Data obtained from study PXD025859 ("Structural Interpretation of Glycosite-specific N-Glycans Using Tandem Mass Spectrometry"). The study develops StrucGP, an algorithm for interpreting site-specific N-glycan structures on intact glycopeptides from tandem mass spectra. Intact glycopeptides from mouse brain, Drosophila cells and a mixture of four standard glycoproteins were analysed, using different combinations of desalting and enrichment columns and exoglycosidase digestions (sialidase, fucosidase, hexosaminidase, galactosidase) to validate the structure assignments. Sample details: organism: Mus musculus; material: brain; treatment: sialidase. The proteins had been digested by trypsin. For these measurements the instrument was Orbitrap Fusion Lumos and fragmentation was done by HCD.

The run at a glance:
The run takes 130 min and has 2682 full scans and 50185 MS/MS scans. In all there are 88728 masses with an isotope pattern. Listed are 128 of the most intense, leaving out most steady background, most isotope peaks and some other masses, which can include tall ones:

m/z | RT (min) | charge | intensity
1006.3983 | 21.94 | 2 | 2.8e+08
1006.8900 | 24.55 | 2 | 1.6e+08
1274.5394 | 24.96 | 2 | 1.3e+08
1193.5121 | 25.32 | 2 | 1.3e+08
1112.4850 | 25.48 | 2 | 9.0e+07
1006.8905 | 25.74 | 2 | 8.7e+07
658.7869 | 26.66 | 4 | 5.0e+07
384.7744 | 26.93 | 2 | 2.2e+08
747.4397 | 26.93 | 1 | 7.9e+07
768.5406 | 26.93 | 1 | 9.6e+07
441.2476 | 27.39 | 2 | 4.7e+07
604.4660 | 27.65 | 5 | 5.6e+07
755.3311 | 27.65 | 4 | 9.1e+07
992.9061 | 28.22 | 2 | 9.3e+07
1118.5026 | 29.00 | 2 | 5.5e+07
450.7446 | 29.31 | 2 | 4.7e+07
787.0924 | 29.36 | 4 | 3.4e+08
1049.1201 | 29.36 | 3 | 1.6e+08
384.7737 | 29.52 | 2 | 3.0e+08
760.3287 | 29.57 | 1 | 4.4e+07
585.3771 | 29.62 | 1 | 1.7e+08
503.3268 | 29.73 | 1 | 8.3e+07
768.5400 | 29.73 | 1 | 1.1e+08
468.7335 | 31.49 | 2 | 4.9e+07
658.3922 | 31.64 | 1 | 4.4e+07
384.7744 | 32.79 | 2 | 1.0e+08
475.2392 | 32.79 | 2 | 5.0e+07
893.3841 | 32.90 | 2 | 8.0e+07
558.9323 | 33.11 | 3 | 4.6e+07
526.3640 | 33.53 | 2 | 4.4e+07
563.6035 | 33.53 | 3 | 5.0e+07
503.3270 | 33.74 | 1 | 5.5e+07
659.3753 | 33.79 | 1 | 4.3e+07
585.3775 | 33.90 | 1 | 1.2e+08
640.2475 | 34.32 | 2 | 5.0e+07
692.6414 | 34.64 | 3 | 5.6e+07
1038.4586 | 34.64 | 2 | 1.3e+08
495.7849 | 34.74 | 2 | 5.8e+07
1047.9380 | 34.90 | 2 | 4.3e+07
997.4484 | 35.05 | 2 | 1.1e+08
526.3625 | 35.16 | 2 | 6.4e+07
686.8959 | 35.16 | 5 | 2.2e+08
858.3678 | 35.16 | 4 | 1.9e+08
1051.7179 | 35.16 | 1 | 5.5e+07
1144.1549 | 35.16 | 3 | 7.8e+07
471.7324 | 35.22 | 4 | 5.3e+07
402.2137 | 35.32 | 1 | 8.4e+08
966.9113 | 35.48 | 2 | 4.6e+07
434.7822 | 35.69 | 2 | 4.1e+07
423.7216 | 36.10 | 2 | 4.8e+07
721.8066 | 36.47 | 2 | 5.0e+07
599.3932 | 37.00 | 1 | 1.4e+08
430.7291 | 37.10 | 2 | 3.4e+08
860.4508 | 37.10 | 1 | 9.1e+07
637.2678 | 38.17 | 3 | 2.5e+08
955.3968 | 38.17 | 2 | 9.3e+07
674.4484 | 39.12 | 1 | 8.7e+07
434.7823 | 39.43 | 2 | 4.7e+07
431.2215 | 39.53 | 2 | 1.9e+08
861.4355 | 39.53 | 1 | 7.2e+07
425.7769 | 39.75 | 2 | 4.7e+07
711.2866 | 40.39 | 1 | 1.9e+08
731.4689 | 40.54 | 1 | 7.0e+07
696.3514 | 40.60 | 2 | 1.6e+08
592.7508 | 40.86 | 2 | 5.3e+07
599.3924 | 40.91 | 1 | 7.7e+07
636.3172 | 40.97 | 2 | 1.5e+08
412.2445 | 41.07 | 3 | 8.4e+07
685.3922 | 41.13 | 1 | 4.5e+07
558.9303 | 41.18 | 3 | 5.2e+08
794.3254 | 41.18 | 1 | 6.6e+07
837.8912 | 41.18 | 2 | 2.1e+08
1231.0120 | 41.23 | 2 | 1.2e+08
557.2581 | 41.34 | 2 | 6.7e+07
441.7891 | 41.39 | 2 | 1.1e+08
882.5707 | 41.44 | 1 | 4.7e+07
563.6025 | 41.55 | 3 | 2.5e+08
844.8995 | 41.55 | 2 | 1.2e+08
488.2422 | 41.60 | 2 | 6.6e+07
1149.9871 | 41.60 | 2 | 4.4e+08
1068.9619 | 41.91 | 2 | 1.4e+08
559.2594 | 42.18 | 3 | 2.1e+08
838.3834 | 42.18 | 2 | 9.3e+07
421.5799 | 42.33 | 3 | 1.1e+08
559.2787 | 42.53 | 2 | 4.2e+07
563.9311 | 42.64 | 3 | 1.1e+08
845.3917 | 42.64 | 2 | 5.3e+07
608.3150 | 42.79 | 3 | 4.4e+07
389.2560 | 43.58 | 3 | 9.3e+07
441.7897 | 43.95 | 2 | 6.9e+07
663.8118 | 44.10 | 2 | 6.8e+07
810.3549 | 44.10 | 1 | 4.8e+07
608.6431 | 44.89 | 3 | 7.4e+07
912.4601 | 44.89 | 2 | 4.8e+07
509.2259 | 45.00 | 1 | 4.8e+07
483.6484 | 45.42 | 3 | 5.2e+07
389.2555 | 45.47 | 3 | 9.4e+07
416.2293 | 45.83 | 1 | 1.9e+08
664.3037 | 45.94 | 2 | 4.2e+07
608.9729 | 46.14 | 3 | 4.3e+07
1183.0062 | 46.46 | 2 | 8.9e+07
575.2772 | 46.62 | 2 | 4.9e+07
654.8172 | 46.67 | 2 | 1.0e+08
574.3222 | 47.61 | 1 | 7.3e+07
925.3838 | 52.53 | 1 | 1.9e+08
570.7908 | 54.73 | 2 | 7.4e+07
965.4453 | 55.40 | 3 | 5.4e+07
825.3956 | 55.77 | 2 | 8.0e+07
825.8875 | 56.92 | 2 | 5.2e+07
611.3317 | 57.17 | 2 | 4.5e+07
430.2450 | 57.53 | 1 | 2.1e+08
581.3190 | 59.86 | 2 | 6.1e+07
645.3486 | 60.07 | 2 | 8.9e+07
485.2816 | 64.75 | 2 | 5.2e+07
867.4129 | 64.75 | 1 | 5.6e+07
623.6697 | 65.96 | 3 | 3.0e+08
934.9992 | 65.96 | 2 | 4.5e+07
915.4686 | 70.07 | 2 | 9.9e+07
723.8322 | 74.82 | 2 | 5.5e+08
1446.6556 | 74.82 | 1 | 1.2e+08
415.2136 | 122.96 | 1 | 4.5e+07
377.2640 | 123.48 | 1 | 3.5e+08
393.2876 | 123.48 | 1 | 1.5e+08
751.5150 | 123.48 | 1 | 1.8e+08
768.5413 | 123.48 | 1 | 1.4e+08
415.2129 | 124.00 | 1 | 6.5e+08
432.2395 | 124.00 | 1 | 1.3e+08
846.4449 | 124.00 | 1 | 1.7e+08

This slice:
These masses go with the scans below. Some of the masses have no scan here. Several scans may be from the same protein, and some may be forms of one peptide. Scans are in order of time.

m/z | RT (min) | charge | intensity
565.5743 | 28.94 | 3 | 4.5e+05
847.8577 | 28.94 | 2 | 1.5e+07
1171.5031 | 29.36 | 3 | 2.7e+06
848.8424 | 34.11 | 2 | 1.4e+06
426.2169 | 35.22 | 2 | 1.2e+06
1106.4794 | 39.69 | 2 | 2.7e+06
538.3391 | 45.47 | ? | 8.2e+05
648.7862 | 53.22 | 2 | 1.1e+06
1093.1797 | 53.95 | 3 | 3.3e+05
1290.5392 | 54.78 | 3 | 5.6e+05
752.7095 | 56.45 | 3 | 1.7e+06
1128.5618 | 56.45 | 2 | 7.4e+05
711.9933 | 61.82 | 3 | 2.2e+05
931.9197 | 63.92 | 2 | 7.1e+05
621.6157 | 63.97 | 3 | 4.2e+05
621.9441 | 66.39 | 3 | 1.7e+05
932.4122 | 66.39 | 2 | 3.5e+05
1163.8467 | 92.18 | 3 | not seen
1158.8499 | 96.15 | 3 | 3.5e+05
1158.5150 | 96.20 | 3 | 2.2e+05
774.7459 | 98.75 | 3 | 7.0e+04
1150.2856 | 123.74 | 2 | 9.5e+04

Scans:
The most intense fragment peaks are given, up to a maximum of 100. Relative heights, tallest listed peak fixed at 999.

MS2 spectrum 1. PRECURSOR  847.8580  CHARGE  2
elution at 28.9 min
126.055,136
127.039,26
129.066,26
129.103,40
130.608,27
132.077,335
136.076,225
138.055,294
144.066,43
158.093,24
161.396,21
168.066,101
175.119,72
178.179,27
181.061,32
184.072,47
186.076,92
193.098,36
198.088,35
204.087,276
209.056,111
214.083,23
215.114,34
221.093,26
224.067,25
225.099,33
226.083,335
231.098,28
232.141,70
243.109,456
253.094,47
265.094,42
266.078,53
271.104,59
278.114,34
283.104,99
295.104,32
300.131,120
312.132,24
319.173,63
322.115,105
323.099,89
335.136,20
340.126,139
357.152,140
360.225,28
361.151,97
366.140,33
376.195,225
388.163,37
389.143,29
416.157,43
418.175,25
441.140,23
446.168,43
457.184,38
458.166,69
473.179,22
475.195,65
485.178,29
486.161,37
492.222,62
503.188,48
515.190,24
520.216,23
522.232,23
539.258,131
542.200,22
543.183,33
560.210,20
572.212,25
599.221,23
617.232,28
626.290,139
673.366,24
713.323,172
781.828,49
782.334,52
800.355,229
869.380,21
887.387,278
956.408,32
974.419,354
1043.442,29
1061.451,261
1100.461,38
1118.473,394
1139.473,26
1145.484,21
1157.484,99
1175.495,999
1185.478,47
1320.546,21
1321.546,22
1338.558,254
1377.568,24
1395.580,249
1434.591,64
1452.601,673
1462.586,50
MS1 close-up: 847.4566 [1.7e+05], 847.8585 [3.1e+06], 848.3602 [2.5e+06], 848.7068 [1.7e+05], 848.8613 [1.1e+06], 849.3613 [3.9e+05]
What each peak is: 175.12 [y1 +R]; 232.14 [y2 +G]; 319.17 [y3 +S]; 376.20 [y4 +G]; 539.26 [y5 +Y]; 626.29 [y6 +S]; 713.32 [y7 +S]; 800.36 [y8 +S]; 887.39 [y9 +S]; 974.42 [y10 +S]; 1061.45 [y11 +S]; 1118.47 [y12 +G]; 1175.50 [y13 +G]; 1338.56 [y14 +Y]; 1395.58 [y15 +G]; 1452.60 [y16 +G]; 243.11 [b2 +NQ]; 300.13 [b3 +G]; 357.15 [b4 +G]; 520.22 [b5 +Y]; 158.09 [y1-NH3]; 522.23 [y5-NH3]; 869.38 [y9-H2O]; 956.41 [y10-H2O]; 1043.44 [y11-H2O]; 1100.46 [y12-H2O]; 1157.48 [y13-H2O]; 1320.55 [y14-H2O]; 1377.57 [y15-H2O]; 1434.59 [y16-H2O]; 781.83 [y17-H2O(2+)]; 225.10 [b2-H2O]; 226.08 [b2-NH3]; 283.10 [b3-NH3]; 340.13 [b4-NH3]; 503.19 [b5-NH3]; 560.21 [b6-NH3]; 617.23 [b7-NH3]; 215.11 [a2]; 492.22 [a5]; 193.10 [int(GY-CO)]; 221.09 [int(GY)]; 278.11 [int(GGY)]; 335.14 [int(GGYG)]; 136.08 [imm. Y]; 782.33 [y17-H2O(2+) isotope]; 1321.55 [y14-H2O isotope]
First choice: NQGGYGGSSSSSSYGSGR
Certainty: near certain, 99%

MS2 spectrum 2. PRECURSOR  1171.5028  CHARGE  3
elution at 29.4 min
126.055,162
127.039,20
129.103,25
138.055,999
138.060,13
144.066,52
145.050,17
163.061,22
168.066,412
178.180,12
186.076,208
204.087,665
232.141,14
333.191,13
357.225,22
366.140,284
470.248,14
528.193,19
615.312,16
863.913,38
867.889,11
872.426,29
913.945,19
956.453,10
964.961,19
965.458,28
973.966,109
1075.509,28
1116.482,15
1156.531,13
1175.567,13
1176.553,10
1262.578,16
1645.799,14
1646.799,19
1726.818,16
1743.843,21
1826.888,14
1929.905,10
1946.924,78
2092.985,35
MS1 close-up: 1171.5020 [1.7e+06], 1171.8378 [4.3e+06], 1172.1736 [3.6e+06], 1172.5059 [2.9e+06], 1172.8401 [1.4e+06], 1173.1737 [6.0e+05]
What each peak is: 232.14 [y2 +GR]; 333.19 [y3 +T]; 470.25 [y4 +H]; 138.06 [oxonium HexNAc fragment]; 144.07 [oxonium HexNAc fragment]; 168.07 [oxonium HexNAc-2H2O]; 186.08 [oxonium HexNAc-H2O]; 204.09 [oxonium HexNAc]; 366.14 [oxonium HexHexNAc]; 528.19 [oxonium Hex2HexNAc]; 872.43 [Y0(2+)]; 973.97 [Y1(2+)]; 1075.51 [Y2(2+)]; 1156.53 [Y3(2+)]; 1743.84 [Y0]; 1946.92 [Y1]; 2092.99 [Y1+Fuc]
First choice: VLTNQESPYQN(+1768.64)HTGR
Certainty: very likely, 90%

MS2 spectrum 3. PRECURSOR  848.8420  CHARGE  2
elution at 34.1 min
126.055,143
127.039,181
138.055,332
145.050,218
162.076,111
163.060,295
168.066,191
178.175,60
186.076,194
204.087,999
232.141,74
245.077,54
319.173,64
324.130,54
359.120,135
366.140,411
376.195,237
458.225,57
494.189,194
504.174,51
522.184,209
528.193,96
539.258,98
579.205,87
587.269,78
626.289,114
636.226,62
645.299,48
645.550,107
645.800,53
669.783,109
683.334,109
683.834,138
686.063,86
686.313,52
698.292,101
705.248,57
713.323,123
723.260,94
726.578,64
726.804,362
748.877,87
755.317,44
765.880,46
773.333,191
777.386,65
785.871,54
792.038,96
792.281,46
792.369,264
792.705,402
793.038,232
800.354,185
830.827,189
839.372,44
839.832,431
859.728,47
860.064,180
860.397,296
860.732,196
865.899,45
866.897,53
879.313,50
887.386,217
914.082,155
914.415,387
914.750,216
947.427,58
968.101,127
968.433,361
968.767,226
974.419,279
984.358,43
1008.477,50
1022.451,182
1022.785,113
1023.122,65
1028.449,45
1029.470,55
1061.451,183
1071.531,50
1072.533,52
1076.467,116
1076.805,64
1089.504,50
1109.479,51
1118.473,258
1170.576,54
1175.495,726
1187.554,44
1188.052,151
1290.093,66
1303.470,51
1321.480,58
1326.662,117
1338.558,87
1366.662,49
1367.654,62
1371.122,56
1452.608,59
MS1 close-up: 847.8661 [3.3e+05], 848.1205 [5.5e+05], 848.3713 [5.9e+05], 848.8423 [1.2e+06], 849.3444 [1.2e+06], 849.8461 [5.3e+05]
Compared with scan 1, the neutral mass is about 1.97 Da heavier. Recurring here: that scan's y8, y9, y10, y11, y12, y13, y14 and y16. Moved by the same mass: scan 1's b2 to 245.08, b4 to 359.12, b5 to 522.18.
What each peak is: 232.14 [y2 +GR]; 319.17 [y3 +S]; 376.20 [y4 +G]; 539.26 [y5 +Y]; 626.29 [y6 +S]; 713.32 [y7 +S]; 800.35 [y8 +S]; 887.39 [y9 +S]; 974.42 [y10 +S]; 1061.45 [y11 +S]; 1118.47 [y12 +G]; 1175.50 [y13 +G]; 1338.56 [y14 +Y]; 669.78 [y14(2+)]; 698.29 [y15(2+) +G]; 1452.61 [y16 +G]; 726.80 [y16(2+)]; 245.08 [b2 +N(+0.98)Q(+0.98)]; 359.12 [b4 +GG]; 522.18 [b5 +Y]; 579.21 [b6 +G]; 636.23 [b7 +G]; 723.26 [b8 +S]; 984.36 [b11 +SSS]; 1321.48 [b14 +SSY]; 504.17 [b5-H2O]; 705.25 [b8-H2O]; 792.28 [b9-H2O]; 879.31 [b10-H2O]; 1303.47 [b14-H2O]; 494.19 [a5]; 839.83 [p-H2O(2+)]
First choice: N(+0.98)Q(+0.98)GGYGGSSSSSSYGSGR
Certainty: near certain, 99%

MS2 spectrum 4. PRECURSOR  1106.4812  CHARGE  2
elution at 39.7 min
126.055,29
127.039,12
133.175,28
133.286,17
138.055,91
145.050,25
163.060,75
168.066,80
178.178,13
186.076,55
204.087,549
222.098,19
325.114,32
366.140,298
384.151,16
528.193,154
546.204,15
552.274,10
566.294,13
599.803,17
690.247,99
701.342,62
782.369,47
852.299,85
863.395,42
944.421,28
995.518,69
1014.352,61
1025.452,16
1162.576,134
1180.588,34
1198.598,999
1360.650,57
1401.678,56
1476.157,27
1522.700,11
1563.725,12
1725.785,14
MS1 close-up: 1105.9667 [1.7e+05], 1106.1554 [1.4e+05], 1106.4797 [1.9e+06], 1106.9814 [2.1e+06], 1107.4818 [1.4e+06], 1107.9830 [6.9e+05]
What each peak is: no ion series assigned
First choice: unidentified

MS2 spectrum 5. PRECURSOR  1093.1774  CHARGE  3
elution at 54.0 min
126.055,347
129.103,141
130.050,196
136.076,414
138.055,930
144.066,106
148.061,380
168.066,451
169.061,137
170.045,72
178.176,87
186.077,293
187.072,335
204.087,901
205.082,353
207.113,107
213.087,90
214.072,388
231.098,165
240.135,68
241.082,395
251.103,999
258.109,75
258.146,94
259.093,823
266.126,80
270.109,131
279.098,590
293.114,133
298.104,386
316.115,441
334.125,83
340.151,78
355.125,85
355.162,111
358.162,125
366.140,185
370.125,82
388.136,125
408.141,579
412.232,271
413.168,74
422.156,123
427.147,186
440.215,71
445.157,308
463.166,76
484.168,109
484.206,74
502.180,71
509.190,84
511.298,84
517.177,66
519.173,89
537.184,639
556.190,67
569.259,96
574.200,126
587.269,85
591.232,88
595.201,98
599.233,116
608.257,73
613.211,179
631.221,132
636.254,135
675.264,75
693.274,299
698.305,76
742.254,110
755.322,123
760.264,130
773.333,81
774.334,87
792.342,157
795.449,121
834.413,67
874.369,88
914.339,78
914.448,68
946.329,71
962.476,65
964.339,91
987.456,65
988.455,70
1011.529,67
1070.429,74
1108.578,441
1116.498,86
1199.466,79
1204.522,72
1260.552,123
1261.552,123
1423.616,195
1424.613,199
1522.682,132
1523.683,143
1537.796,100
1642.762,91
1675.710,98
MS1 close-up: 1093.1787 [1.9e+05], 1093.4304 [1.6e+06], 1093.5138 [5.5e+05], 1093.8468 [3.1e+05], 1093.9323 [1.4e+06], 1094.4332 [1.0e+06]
What each peak is: 412.23 [y3 +HQK]; 511.30 [y4 +V]; 795.45 [y7 +GNL]; 1011.53 [y9 +SE]; 1108.58 [y10 +P]; 1642.76 [y15]; 874.37 [b8]; 987.46 [b9 +L]; 1116.50 [b10 +E]; 1260.55 [b12 +SG]; 1423.62 [b13 +Y]; 1522.68 [b14 +V]; 129.10 [y1-H2O]; 258.15 [y2-NH3]; 1261.55 [b24-H2O(2+)]; 207.11 [a2]; 136.08 [imm. Y]; 988.46 [b9 isotope]; 1424.61 [b13 isotope]; 1523.68 [b14 isotope]
First choice: AYQETSGHLESGYVISGTC(+57.02)Q(+0.98)PSEGNLVHQK
Certainty: likely, 75%
Could also be: AYQETSGHLESGYVISGTC(+57.02)QPSEGNLVHQK via the M+1 peak - long shot, 10%
A deamidated peptide is hard to tell from a heavier isotope of the unmodified one.

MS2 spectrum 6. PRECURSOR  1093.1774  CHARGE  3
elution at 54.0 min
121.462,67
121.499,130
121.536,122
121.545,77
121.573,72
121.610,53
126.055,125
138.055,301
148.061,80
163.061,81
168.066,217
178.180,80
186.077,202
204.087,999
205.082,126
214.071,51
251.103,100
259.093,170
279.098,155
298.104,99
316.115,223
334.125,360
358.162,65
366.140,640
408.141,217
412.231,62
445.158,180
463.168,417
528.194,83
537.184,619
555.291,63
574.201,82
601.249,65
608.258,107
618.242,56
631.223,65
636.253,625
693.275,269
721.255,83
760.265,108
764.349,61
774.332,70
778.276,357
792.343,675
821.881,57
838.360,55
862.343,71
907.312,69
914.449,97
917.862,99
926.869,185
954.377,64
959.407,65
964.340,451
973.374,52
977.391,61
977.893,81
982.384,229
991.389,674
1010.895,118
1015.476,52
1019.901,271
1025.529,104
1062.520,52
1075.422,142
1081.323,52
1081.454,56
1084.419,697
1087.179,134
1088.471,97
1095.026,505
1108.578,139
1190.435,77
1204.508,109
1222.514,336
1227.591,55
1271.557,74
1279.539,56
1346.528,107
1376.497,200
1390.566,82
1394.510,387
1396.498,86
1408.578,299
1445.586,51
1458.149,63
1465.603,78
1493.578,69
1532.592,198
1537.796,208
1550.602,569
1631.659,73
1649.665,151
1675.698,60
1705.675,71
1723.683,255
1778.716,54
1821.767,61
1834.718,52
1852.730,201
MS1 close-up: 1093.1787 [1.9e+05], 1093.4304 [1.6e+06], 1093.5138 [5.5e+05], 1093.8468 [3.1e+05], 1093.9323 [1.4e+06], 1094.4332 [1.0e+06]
What each peak is: no ion series assigned
First choice: none found

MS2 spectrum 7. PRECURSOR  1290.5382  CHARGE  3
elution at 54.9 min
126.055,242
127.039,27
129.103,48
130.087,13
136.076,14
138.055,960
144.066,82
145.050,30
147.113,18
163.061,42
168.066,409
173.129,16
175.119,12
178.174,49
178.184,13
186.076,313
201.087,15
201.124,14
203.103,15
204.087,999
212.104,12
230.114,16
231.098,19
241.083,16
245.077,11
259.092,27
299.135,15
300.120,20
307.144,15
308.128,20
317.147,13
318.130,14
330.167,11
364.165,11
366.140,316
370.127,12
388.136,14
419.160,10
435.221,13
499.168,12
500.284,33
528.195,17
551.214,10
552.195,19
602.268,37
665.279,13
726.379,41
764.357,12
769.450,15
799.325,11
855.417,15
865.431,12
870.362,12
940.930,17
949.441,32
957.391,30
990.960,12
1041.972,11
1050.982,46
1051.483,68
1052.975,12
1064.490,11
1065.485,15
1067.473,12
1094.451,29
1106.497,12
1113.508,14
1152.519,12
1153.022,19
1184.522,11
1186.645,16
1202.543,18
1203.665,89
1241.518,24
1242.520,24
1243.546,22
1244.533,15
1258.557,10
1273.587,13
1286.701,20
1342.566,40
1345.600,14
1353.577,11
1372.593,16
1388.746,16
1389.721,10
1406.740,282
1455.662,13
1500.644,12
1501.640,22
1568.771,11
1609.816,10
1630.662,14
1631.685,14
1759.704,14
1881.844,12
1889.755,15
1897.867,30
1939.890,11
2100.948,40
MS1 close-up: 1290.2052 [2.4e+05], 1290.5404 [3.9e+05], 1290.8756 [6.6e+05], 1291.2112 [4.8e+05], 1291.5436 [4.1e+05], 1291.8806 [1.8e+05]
What each peak is: 147.11 [y1 +K]; 364.17 [y3 +C(+57.02)G]; 799.33 [y6 +FQC(+57.02)]; 870.36 [y7 +A]; 957.39 [y8 +S]; 1094.45 [y9 +H]; 1241.52 [y10 +F]; 1342.57 [y11 +T]; 1455.66 [y12 +I]; 129.10 [y1-H2O]; 130.09 [y1-NH3]; 138.06 [oxonium HexNAc fragment]; 144.07 [oxonium HexNAc fragment]; 168.07 [oxonium HexNAc-2H2O]; 186.08 [oxonium HexNAc-H2O]; 204.09 [oxonium HexNAc]; 366.14 [oxonium HexHexNAc]; 528.20 [oxonium Hex2HexNAc]; 949.44 [Y0(2+)]; 1050.98 [Y1(2+)]; 1152.52 [Y2(2+)]; 1897.87 [Y0]; 2100.95 [Y1]; 1051.48 [Y1(2+) isotope]; 1153.02 [Y2(2+) isotope]; 1242.52 [y10 isotope]
First choice: GNGTLITFHSAFQC(+57.02)C(+57.02)GK with an N-glycan of about 1972 Da, composition not settled
Certainty: very likely, 90%

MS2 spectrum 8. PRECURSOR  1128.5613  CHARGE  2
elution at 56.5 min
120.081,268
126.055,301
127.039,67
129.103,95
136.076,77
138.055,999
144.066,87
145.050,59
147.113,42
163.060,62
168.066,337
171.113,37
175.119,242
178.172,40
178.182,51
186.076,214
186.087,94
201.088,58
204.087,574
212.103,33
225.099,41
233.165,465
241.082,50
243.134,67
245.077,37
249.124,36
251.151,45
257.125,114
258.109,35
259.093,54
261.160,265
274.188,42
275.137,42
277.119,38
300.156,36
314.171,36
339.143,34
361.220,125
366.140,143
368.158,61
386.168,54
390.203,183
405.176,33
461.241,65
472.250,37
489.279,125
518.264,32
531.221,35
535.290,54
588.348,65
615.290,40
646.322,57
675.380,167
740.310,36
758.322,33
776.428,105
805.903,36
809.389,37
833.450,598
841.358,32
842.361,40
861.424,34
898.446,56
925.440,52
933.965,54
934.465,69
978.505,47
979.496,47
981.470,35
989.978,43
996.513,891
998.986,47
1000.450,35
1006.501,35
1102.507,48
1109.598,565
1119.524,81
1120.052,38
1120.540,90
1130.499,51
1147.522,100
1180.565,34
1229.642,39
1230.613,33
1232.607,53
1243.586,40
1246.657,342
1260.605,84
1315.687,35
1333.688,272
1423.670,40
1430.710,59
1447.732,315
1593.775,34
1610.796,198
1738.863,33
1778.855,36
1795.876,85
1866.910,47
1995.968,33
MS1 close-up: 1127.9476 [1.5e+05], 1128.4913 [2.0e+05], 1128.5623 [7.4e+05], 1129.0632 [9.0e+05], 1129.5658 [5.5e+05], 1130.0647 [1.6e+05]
What each peak is: 175.12 [y1 +R]; 274.19 [y2 +V]; 361.22 [y3 +S]; 489.28 [y4 +Q]; 588.35 [y5 +V]; 675.38 [y6 +S]; 776.43 [y7 +T]; 833.45 [y8 +G]; 996.51 [y9 +Y]; 1109.60 [y10 +L]; 1246.66 [y11 +H]; 1333.69 [y12 +S]; 1447.73 [y13 +N]; 1610.80 [y14 +Y]; 805.90 [y14(2+)]; 1738.86 [y15 +Q]; 1795.88 [y16 +G]; 898.45 [y16(2+)]; 1866.91 [y17 +A]; 933.97 [y17(2+)]; 1995.97 [y18 +E]; 261.16 [b2 +FI]; 390.20 [b3 +E]; 461.24 [b4 +A]; 518.26 [b5 +G]; 646.32 [b6 +Q]; 809.39 [b7 +Y]; 1147.52 [b10 +NSH]; 1260.61 [b11 +L]; 1423.67 [b12 +Y]; 472.25 [y4-NH3]; 978.51 [y9-H2O]; 979.50 [y9-NH3]; 1315.69 [y12-H2O]; 1430.71 [y13-NH3]; 1593.78 [y14-NH3]; 861.42 [y15-NH3(2+)]; 1778.86 [y16-NH3]; 925.44 [y17-NH3(2+)]; 989.98 [y18-NH3(2+)]; 1130.50 [b10-NH3]; 1243.59 [b11-NH3]; 233.17 [a2]; 1119.52 [a10]; 1232.61 [a11]; 1120.05 [p-NH3(2+)]; 186.09 [int(GQ)]; 201.09 [int(EA)]; 225.10 [int(SH)]; 243.13 [int(IE)]; 251.15 [int(HL)]; 257.13 [int(AGQ)]; 258.11 [int(EAG)]; 314.17 [int(IEA)]; 339.14 [int(NSH)]; 386.17 [int(EAGQ)]; 120.08 [imm. F]; 136.08 [imm. Y]; 934.47 [y17(2+) isotope]
First choice: FIEAGQYNSHLYGTSVQSVR
Certainty: near certain, 99%

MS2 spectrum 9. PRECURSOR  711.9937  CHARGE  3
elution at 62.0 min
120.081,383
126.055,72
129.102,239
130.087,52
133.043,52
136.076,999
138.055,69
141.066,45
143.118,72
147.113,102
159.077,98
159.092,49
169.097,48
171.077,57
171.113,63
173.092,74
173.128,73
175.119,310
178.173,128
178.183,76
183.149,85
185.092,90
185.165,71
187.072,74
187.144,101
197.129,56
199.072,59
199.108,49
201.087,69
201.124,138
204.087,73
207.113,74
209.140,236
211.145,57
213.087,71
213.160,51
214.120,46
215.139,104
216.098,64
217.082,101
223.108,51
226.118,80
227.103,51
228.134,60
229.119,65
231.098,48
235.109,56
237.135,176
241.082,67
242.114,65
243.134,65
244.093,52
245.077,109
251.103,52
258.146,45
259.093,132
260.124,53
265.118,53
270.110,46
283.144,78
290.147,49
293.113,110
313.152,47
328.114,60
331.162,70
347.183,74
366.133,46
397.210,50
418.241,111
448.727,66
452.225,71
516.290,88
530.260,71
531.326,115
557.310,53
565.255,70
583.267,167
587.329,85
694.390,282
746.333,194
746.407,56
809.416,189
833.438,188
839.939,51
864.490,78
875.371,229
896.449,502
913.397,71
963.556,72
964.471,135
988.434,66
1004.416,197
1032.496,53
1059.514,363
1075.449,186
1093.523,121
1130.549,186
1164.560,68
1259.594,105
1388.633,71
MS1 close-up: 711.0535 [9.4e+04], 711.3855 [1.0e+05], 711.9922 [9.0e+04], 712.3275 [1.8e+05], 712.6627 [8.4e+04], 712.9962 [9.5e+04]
What each peak is: 175.12 [y1 +R]; 290.15 [y2 +D]; 418.24 [y3 +K]; 531.33 [y4 +L]; 694.39 [y5 +Y]; 809.42 [y6 +D]; 896.45 [y7 +S]; 448.73 [y7(2+)]; 1059.51 [y8 +Y]; 530.26 [y8(2+)]; 1130.55 [y9 +A]; 1259.59 [y10 +E]; 1388.63 [y11 +E]; 237.14 [b2 +HV]; 452.23 [b4 +QS]; 583.27 [b5 +M]; 746.33 [b6 +Y]; 875.37 [b7 +E]; 1004.42 [b8 +E]; 1075.45 [b9 +A]; 347.18 [b3-H2O]; 565.26 [b5-H2O]; 209.14 [a2]; 173.09 [int(EA-CO)]; 201.09 [int(EA)]; 207.11 [int(AY-CO)]; 216.10 [int(QS)]; 223.11 [int(YS-CO)]; 228.13 [int(VQ)]; 231.10 [int(EE-CO)]; 235.11 [int(AY)]; 241.08 [int(EE-H2O)]; 251.10 [int(YS)]; 259.09 [int(EE)]; 265.12 [int(YE-CO)]; 293.11 [int(YE)]; 366.13 [int(YSD)]; 136.08 [imm. Y]
First choice: HVQSMYEEAYSDYLKDR
Certainty: near certain, 99%

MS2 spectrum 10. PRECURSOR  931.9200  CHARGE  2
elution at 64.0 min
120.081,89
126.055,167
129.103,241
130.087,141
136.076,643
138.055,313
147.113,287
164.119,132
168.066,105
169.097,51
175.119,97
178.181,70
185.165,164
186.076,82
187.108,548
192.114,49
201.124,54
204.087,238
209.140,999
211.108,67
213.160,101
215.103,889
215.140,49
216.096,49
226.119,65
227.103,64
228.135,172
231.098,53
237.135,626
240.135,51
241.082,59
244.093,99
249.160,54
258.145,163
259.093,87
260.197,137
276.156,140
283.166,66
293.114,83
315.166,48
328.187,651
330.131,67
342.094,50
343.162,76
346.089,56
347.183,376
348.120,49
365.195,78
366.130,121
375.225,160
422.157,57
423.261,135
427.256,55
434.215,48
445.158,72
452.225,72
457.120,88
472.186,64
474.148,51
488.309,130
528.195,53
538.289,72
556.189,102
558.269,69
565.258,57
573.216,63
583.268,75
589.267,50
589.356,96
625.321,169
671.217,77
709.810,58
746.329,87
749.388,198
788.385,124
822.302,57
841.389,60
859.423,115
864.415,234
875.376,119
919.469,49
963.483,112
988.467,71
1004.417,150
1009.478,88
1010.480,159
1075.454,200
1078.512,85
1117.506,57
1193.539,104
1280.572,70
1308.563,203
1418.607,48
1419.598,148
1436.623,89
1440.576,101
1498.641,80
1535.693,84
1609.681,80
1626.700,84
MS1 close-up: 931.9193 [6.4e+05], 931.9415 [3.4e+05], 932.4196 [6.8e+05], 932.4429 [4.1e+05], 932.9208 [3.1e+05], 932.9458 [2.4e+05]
Relative to scan 9, this peptide measures about 271.13 Da lighter. The peaks in common include scan 9's b2, b4, b5, b6, b7, b8 and b9. Moved by the same mass: scan 9's y3 to 147.11 (y1 here), y4 to 260.20 (y2 here), y5 to 423.26 (y3 here), y6 to 538.29 (y4 here), y7 to 625.32 (y5 here).
What each peak is: 147.11 [y1 +K]; 260.20 [y2 +L]; 423.26 [y3 +Y]; 538.29 [y4 +D]; 625.32 [y5 +S]; 788.39 [y6 +Y]; 859.42 [y7 +A]; 988.47 [y8 +E]; 1117.51 [y9 +E]; 1280.57 [y10 +Y]; 1498.64 [y12 +SM]; 1626.70 [y13 +Q]; 237.14 [b2 +HV]; 365.20 [b3 +Q]; 452.23 [b4 +S]; 583.27 [b5 +M]; 746.33 [b6 +Y]; 875.38 [b7 +E]; 1004.42 [b8 +E]; 1075.45 [b9 +A]; 1440.58 [b12 +YSD]; 129.10 [y1-H2O]; 130.09 [y1-NH3]; 1609.68 [y13-NH3]; 347.18 [b3-H2O]; 434.22 [b4-H2O]; 565.26 [b5-H2O]; 209.14 [a2]; 315.17 [int(VQS)]; 330.13 [int(EEA)]; 348.12 [int(YSD-H2O)]; 366.13 [int(YSD)]; 422.16 [int(YEE)]; 136.08 [imm. Y]
First choice: HVQSMYEEAYSDYLK
Certainty: near certain, 99%
Another precursor seems to contribute: DVIVQDDDVDC(+57.02)TLVEK [z=2] - 215.10 [b2]; 276.16 [y2]; 328.19 [b3]; 375.23 [y3]; 427.26 [b4]; 488.31 [y4]; 589.36 [y5]; 749.39 [y6]; 864.42 [y7]; 963.48 [y8]; 1078.51 [y9]; 1193.54 [y10]; 1308.56 [y11]; 1436.62 [y12]; 1535.69 [y13]

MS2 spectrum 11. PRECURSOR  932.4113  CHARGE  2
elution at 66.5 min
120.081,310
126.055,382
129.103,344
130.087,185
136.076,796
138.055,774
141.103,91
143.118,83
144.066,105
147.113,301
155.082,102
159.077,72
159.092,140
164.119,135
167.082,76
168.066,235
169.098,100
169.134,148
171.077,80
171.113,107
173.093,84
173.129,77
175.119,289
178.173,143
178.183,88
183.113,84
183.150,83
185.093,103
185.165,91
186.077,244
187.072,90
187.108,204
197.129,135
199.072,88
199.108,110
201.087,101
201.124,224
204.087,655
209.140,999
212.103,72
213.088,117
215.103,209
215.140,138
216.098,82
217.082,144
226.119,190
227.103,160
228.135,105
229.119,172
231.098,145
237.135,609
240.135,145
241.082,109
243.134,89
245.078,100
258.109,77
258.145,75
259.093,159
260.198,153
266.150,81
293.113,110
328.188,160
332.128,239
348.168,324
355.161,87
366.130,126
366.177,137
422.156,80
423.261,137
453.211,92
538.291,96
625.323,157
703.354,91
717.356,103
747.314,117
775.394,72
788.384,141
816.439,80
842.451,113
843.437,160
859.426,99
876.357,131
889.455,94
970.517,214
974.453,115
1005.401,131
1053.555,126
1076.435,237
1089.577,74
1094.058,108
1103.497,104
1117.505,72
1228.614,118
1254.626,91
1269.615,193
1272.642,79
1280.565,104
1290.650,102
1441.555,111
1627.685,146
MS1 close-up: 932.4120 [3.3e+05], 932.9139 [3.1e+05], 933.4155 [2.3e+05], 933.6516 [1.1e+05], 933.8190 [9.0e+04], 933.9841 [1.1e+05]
Relative to scan 10, this peptide measures about 0.98 Da heavier. The peaks in common include scan 10's y2, y3, y4, y5, y6, y7, y9 and y10. Moved by the same mass: that scan's b3 to 366.18, b4 to 453.21, b6 to 747.31, b7 to 876.36, b8 to 1005.40.
What each peak is: 147.11 [y1 +K]; 260.20 [y2 +L]; 423.26 [y3 +Y]; 538.29 [y4 +D]; 625.32 [y5 +S]; 788.38 [y6 +Y]; 859.43 [y7 +A]; 1117.51 [y9 +EE]; 1280.57 [y10 +Y]; 1627.69 [y13 +Q(+0.98)SM]; 237.14 [b2 +HV]; 366.18 [b3 +Q(+0.98)]; 453.21 [b4 +S]; 747.31 [b6 +MY]; 876.36 [b7 +E]; 1005.40 [b8 +E]; 1076.44 [b9 +A]; 1441.56 [b12 +YSD]; 129.10 [y1-H2O]; 130.09 [y1-NH3]; 348.17 [b3-H2O]; 209.14 [a2]; 366.13 [int(YSD)]; 422.16 [int(YEE)]; 136.08 [imm. Y]
First choice: HVQ(+0.98)SMYEEAYSDYLK
Certainty: near certain, 99%

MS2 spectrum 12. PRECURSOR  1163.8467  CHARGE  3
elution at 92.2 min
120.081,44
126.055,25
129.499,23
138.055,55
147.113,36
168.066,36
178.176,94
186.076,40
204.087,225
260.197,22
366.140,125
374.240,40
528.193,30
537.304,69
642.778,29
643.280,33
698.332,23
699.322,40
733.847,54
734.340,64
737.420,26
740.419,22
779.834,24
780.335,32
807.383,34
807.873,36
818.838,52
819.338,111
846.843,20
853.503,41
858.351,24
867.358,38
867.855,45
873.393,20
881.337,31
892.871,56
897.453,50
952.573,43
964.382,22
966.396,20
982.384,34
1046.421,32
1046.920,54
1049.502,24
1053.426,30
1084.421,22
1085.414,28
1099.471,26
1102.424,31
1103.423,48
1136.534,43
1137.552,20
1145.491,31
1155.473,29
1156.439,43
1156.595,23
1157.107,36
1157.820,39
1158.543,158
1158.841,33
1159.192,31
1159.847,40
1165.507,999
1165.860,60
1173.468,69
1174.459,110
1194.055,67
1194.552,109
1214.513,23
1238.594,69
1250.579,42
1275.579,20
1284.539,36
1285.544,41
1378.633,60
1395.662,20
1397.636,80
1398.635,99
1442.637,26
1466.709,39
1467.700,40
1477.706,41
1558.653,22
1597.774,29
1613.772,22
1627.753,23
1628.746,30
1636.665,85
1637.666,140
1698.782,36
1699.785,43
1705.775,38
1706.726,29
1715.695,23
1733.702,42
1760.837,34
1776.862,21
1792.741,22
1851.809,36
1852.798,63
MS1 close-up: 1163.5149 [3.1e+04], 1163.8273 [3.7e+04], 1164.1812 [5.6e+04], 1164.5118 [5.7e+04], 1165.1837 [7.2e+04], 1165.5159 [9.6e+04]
What each peak is: 147.11 [y1 +K]; 260.20 [y2 +L]; 374.24 [y3 +N]; 537.30 [y4 +Y]; 737.42 [y6 +SI]; 897.45 [y7 +C(+57.02)]; 1194.55 [y22(2+)]; 1173.47 [b10]; 733.85 [y13-H2O(2+)]; 734.34 [y13-NH3(2+)]; 1084.42 [b9-H2O]; 120.08 [imm. F]
First choice: SSWVM(+15.99)TC(+57.02)AYAPSGNFVAC(+57.02)GGLDNMC(+57.02)SIYNLK
Certainty: very likely, 90%

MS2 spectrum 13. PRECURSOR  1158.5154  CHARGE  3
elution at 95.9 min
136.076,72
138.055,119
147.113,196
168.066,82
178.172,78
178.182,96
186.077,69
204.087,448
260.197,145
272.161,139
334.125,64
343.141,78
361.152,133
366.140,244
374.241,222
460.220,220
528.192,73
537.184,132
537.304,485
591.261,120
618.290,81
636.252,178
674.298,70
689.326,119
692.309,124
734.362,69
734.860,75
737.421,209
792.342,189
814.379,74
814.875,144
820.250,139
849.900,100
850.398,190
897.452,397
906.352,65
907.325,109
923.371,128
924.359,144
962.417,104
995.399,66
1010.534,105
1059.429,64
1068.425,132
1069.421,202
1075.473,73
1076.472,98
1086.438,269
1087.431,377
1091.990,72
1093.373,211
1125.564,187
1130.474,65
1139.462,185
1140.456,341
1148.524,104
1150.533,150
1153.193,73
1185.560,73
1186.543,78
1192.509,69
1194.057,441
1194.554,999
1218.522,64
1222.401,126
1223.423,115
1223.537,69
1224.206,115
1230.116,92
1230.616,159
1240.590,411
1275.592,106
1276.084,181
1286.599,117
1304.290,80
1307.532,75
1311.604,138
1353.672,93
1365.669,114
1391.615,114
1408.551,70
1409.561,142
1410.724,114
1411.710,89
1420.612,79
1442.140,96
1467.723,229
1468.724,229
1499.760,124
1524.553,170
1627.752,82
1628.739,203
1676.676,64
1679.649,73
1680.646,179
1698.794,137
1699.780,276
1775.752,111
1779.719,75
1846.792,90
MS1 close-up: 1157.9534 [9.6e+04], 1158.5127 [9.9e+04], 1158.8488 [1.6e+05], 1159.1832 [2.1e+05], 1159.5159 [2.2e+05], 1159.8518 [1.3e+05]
Against scan 12, the neutral mass is about 15.99 Da lighter. The peaks in common include scan 12's y1, y2, y3, y4, y6, y7 and y22(2+).
What each peak is: 147.11 [y1 +K]; 260.20 [y2 +L]; 374.24 [y3 +N]; 537.30 [y4 +Y]; 737.42 [y6 +SI]; 897.45 [y7 +C(+57.02)]; 1194.55 [y22(2+)]; 1276.08 [y23(2+) +Y]; 1311.60 [y24(2+) +A]; 1391.62 [y25(2+) +C(+57.02)]; 1442.14 [y26(2+) +T]; 361.15 [b3 +SSW]; 460.22 [b4 +V]; 591.26 [b5 +M]; 692.31 [b6 +T]; 923.37 [b8 +C(+57.02)A]; 1086.44 [b9 +Y]; 343.14 [b3-H2O]; 674.30 [b6-H2O]; 1068.43 [b9-H2O]; 1139.46 [b10-H2O]; 136.08 [imm. Y]
First choice: SSWVMTC(+57.02)AYAPSGNFVAC(+57.02)GGLDNMC(+57.02)SIYNLK
Certainty: very likely, 90%

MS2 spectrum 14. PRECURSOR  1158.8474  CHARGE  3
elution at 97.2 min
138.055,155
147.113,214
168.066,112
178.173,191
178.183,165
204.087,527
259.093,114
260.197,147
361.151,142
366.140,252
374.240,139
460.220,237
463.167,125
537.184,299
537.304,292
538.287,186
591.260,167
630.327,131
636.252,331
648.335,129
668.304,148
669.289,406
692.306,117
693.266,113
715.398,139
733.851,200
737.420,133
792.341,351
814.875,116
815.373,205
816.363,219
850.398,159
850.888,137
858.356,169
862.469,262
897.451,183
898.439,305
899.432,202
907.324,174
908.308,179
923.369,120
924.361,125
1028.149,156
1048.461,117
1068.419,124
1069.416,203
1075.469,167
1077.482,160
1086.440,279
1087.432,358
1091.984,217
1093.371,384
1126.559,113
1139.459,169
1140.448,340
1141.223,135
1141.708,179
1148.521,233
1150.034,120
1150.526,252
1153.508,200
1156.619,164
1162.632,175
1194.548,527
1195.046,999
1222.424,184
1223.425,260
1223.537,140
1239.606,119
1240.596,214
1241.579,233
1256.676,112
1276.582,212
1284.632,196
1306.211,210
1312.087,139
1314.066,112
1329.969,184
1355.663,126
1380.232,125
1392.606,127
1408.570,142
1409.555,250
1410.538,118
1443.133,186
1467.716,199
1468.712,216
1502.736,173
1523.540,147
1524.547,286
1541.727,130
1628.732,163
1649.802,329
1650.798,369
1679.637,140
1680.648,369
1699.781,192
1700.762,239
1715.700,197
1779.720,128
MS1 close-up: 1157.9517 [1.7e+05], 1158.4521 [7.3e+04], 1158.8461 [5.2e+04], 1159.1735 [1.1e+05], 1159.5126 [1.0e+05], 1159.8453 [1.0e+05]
What each peak is: 147.11 [y1 +K]; 260.20 [y2 +L]; 374.24 [y3 +N]; 537.30 [y4 +Y]; 737.42 [y6 +SI]; 897.45 [y7 +C(+57.02)]; 1194.55 [y22(2+)]; 361.15 [b3 +SSW]; 460.22 [b4 +V]; 591.26 [b5 +M]; 692.31 [b6 +T]; 923.37 [b8 +C(+57.02)A]; 1086.44 [b9 +Y]; 1139.46 [b10-H2O]; 1195.05 [y22(2+) isotope]
First choice: SSWVMTC(+57.02)AYAPSGNFVAC(+57.02)GGLDNMC(+57.02)SIYNLK via the M+1 peak
Certainty: likely, 70%
Could also be: SSWVMTC(+57.02)AYAPSGN(+0.98)FVAC(+57.02)GGLDNMC(+57.02)SIYNLK - long shot, 10%; SSWVMTC(+57.02)AYAPSGNFVAC(+57.02)GGLDN(+0.98)MC(+57.02)SIYNLK - long shot, 5%

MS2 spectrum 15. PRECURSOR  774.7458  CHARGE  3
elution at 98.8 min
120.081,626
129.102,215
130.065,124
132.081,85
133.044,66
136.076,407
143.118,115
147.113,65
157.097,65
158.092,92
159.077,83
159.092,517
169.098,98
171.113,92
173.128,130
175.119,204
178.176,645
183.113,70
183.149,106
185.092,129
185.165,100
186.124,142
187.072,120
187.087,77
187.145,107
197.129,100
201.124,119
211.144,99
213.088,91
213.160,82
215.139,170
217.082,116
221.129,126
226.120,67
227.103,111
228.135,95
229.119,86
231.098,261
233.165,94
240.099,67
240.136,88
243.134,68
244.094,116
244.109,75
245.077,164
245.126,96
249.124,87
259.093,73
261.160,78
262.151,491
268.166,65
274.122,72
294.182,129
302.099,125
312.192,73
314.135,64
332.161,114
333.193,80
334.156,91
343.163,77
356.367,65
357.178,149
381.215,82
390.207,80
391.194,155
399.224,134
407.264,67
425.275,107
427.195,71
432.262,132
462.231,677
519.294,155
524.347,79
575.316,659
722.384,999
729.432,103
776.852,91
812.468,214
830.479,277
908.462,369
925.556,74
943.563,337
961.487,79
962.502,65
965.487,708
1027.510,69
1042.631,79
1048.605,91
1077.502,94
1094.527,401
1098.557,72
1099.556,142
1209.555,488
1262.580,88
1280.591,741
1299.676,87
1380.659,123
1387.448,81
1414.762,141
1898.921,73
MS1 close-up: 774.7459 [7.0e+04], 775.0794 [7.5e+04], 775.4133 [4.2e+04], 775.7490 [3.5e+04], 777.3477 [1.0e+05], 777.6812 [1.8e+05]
What each peak is: 175.12 [y1 +R]; 262.15 [y2 +S]; 391.19 [y3 +E]; 462.23 [y4 +A]; 575.32 [y5 +I]; 722.38 [y6 +F]; 908.46 [y7 +W]; 965.49 [y8 +G]; 1094.53 [y9 +E]; 1209.56 [y10 +D]; 1280.59 [y11 +A]; 186.12 [b2 +GK]; 333.19 [b3 +F]; 432.26 [b4 +V]; 519.29 [b5 +S]; 729.43 [b7 +PL]; 830.48 [b8 +T]; 943.56 [b9 +L]; 1042.63 [b10 +V]; 1414.76 [b14]; 158.09 [y1-NH3]; 245.13 [y2-NH3]; 1077.50 [y9-NH3]; 1262.58 [y11-H2O]; 169.10 [b2-NH3]; 812.47 [b8-H2O]; 925.56 [b9-H2O]; 143.12 [int(VA-CO)]; 157.10 [int(SP-CO)]; 159.08 [int(AD-CO)]; 171.11 [int(VA)]; 183.15 [int(PL-CO)]; 185.09 [int(SP)]; 185.17 [int(LV-CO)]; 187.07 [int(AD)]; 187.15 [int(LT-CO)]; 197.13 [int(LT-H2O)]; 211.14 [int(PL)]; 213.16 [int(LV)]; 215.14 [int(LT)]; 217.08 [int(ES)]; 233.17 [int(FI-CO)]; 244.11 [int(GW)]; 245.08 [int(DE)]; 261.16 [int(FI)]; 294.18 [int(PLT-H2O)]; 302.10 [int(DEG)]; 312.19 [int(PLT)]; 334.16 [int(WF)]; 399.22 [int(SPLT)]; 425.28 [int(PLTL)]; 524.35 [int(PLTLV)]; 120.08 [imm. F]; 159.09 [imm. W]
First choice: GKFVSPLTLVADEGWFIAESR
Certainty: near certain, 99%

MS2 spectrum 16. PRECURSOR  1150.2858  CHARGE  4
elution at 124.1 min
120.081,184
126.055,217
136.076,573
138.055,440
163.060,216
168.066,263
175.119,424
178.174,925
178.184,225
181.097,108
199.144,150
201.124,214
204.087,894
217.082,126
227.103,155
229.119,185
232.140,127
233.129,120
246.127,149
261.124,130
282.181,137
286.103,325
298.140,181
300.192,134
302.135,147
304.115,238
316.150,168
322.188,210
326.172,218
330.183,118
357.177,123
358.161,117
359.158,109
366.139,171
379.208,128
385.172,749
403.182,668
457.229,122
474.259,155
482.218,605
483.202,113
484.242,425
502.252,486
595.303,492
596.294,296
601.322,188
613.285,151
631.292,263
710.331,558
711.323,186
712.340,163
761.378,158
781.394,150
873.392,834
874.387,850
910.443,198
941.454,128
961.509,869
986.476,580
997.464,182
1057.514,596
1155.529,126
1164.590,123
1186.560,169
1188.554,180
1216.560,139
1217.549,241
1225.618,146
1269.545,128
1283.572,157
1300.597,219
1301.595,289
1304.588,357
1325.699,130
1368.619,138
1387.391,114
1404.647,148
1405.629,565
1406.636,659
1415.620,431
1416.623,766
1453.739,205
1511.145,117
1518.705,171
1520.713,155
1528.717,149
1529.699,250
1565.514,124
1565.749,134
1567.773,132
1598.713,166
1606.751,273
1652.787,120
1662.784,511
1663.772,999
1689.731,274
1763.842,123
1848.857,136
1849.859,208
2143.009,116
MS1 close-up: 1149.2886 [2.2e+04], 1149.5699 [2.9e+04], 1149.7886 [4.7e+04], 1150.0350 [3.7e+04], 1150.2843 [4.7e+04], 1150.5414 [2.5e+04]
What each peak is: 175.12 [y1 +R]; 322.19 [y2 +F]; 482.22 [y3 +C(+57.02)]; 595.30 [y4 +I]; 710.33 [y5 +D]; 873.39 [y6 +Y]; 986.48 [y7 +L]; 1057.51 [y8 +A]; 1186.56 [y9 +E]; 1300.60 [y10 +N]; 1415.62 [y11 +D]; 1528.72 [y12 +I]; 304.12 [b3 +SDT]; 403.18 [b4 +V]; 502.25 [b5 +V]; 631.29 [b6 +E]; 1283.57 [y10-NH3]; 286.10 [b3-H2O]; 385.17 [b4-H2O]; 484.24 [b5-H2O]; 613.29 [b6-H2O]; 474.26 [a5]; 282.18 [int(TVV-H2O)]; 298.14 [int(DTV-H2O)]; 300.19 [int(TVV)]; 316.15 [int(DTV)]; 326.17 [int(VEP)]; 357.18 [int(IEN)]; 379.21 [int(IHQ)]; 120.08 [imm. F]; 136.08 [imm. Y]; 1301.60 [y10 isotope]
First choice: SDTVVEPYNAILS(+79.97)IHQLIENTDETFC(+57.02)IDNEALYDIC(+57.02)FR
Certainty: toss-up, 45%
Could also be: SDTVVEPY(+79.97)NAILSIHQLIENTDETFC(+57.02)IDNEALYDIC(+57.02)FR - long shot, 20%; SDTVVEPYNAILSIHQLIENT(+79.97)DETFC(+57.02)IDNEALYDIC(+57.02)FR - long shot, 10%; SDTVVEPYNAILSIHQLIENTDET(+79.97)FC(+57.02)IDNEALYDIC(+57.02)FR - long shot, 10%
The site of the modification is ambiguous.

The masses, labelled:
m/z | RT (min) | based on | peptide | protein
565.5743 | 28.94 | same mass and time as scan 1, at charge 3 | NQGGYGGSSSSSSYGSGR | Hnrnpa1 (or a close relative)
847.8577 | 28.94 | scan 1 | NQGGYGGSSSSSSYGSGR | Hnrnpa1 (or a close relative)
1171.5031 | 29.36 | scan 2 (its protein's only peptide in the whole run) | VLTNQESPYQN(+1768.64)HTGR | C1qa (rests on one peptide)
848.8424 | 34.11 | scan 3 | N(+0.98)Q(+0.98)GGYGGSSSSSSYGSGR | Hnrnpa1 (or a close relative)
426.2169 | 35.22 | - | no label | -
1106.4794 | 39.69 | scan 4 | no label | -
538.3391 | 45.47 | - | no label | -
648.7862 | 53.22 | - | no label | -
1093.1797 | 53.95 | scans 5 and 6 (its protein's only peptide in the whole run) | AYQETSGHLESGYVISGTC(+57.02)Q(+0.98)PSEGNLVHQK (uncertain) | Map4 (or a close relative) (rests on one peptide)
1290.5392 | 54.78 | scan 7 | GNGTLITFHSAFQC(+57.02)C(+57.02)GK carrying about 1972 Da of N-glycan of unsettled composition | Tspan2
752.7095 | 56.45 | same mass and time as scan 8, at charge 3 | FIEAGQYNSHLYGTSVQSVR | Dlg4
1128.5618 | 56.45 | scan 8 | FIEAGQYNSHLYGTSVQSVR | Dlg4
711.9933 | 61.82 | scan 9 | HVQSMYEEAYSDYLKDR | Tspan2
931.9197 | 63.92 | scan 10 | HVQSMYEEAYSDYLK | Tspan2
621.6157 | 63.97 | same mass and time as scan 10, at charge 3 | HVQSMYEEAYSDYLK | Tspan2
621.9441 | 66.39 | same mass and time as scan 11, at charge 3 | HVQ(+0.98)SMYEEAYSDYLK | Tspan2
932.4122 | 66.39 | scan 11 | HVQ(+0.98)SMYEEAYSDYLK | Tspan2
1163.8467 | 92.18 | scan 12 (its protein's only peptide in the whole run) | SSWVM(+15.99)TC(+57.02)AYAPSGNFVAC(+57.02)GGLDNMC(+57.02)SIYNLK | Gnb3 (rests on one peptide)
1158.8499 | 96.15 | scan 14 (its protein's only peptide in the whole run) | SSWVMTC(+57.02)AYAPSGNFVAC(+57.02)GGLDNMC(+57.02)SIYNLK via the M+1 peak (modification uncertain) | Gnb3 (rests on one peptide)
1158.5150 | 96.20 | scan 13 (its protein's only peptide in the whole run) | SSWVMTC(+57.02)AYAPSGNFVAC(+57.02)GGLDNMC(+57.02)SIYNLK | Gnb3 (rests on one peptide)
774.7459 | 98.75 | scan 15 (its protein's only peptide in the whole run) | GKFVSPLTLVADEGWFIAESR | Enpp6 (rests on one peptide)
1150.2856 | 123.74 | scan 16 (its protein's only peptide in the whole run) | SDTVVEPYNAILS(+79.97)IHQLIENTDETFC(+57.02)IDNEALYDIC(+57.02)FR (site uncertain) | Tubulin beta-6 chain (P09207) (rests on one peptide)

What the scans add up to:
- Scans 7, 9, 10 and 11: 3 peptides of Tetraspanin-2 (Tspan2, Q922J6). These scans cover residues 119-135 and 138-154 of its 221 residues.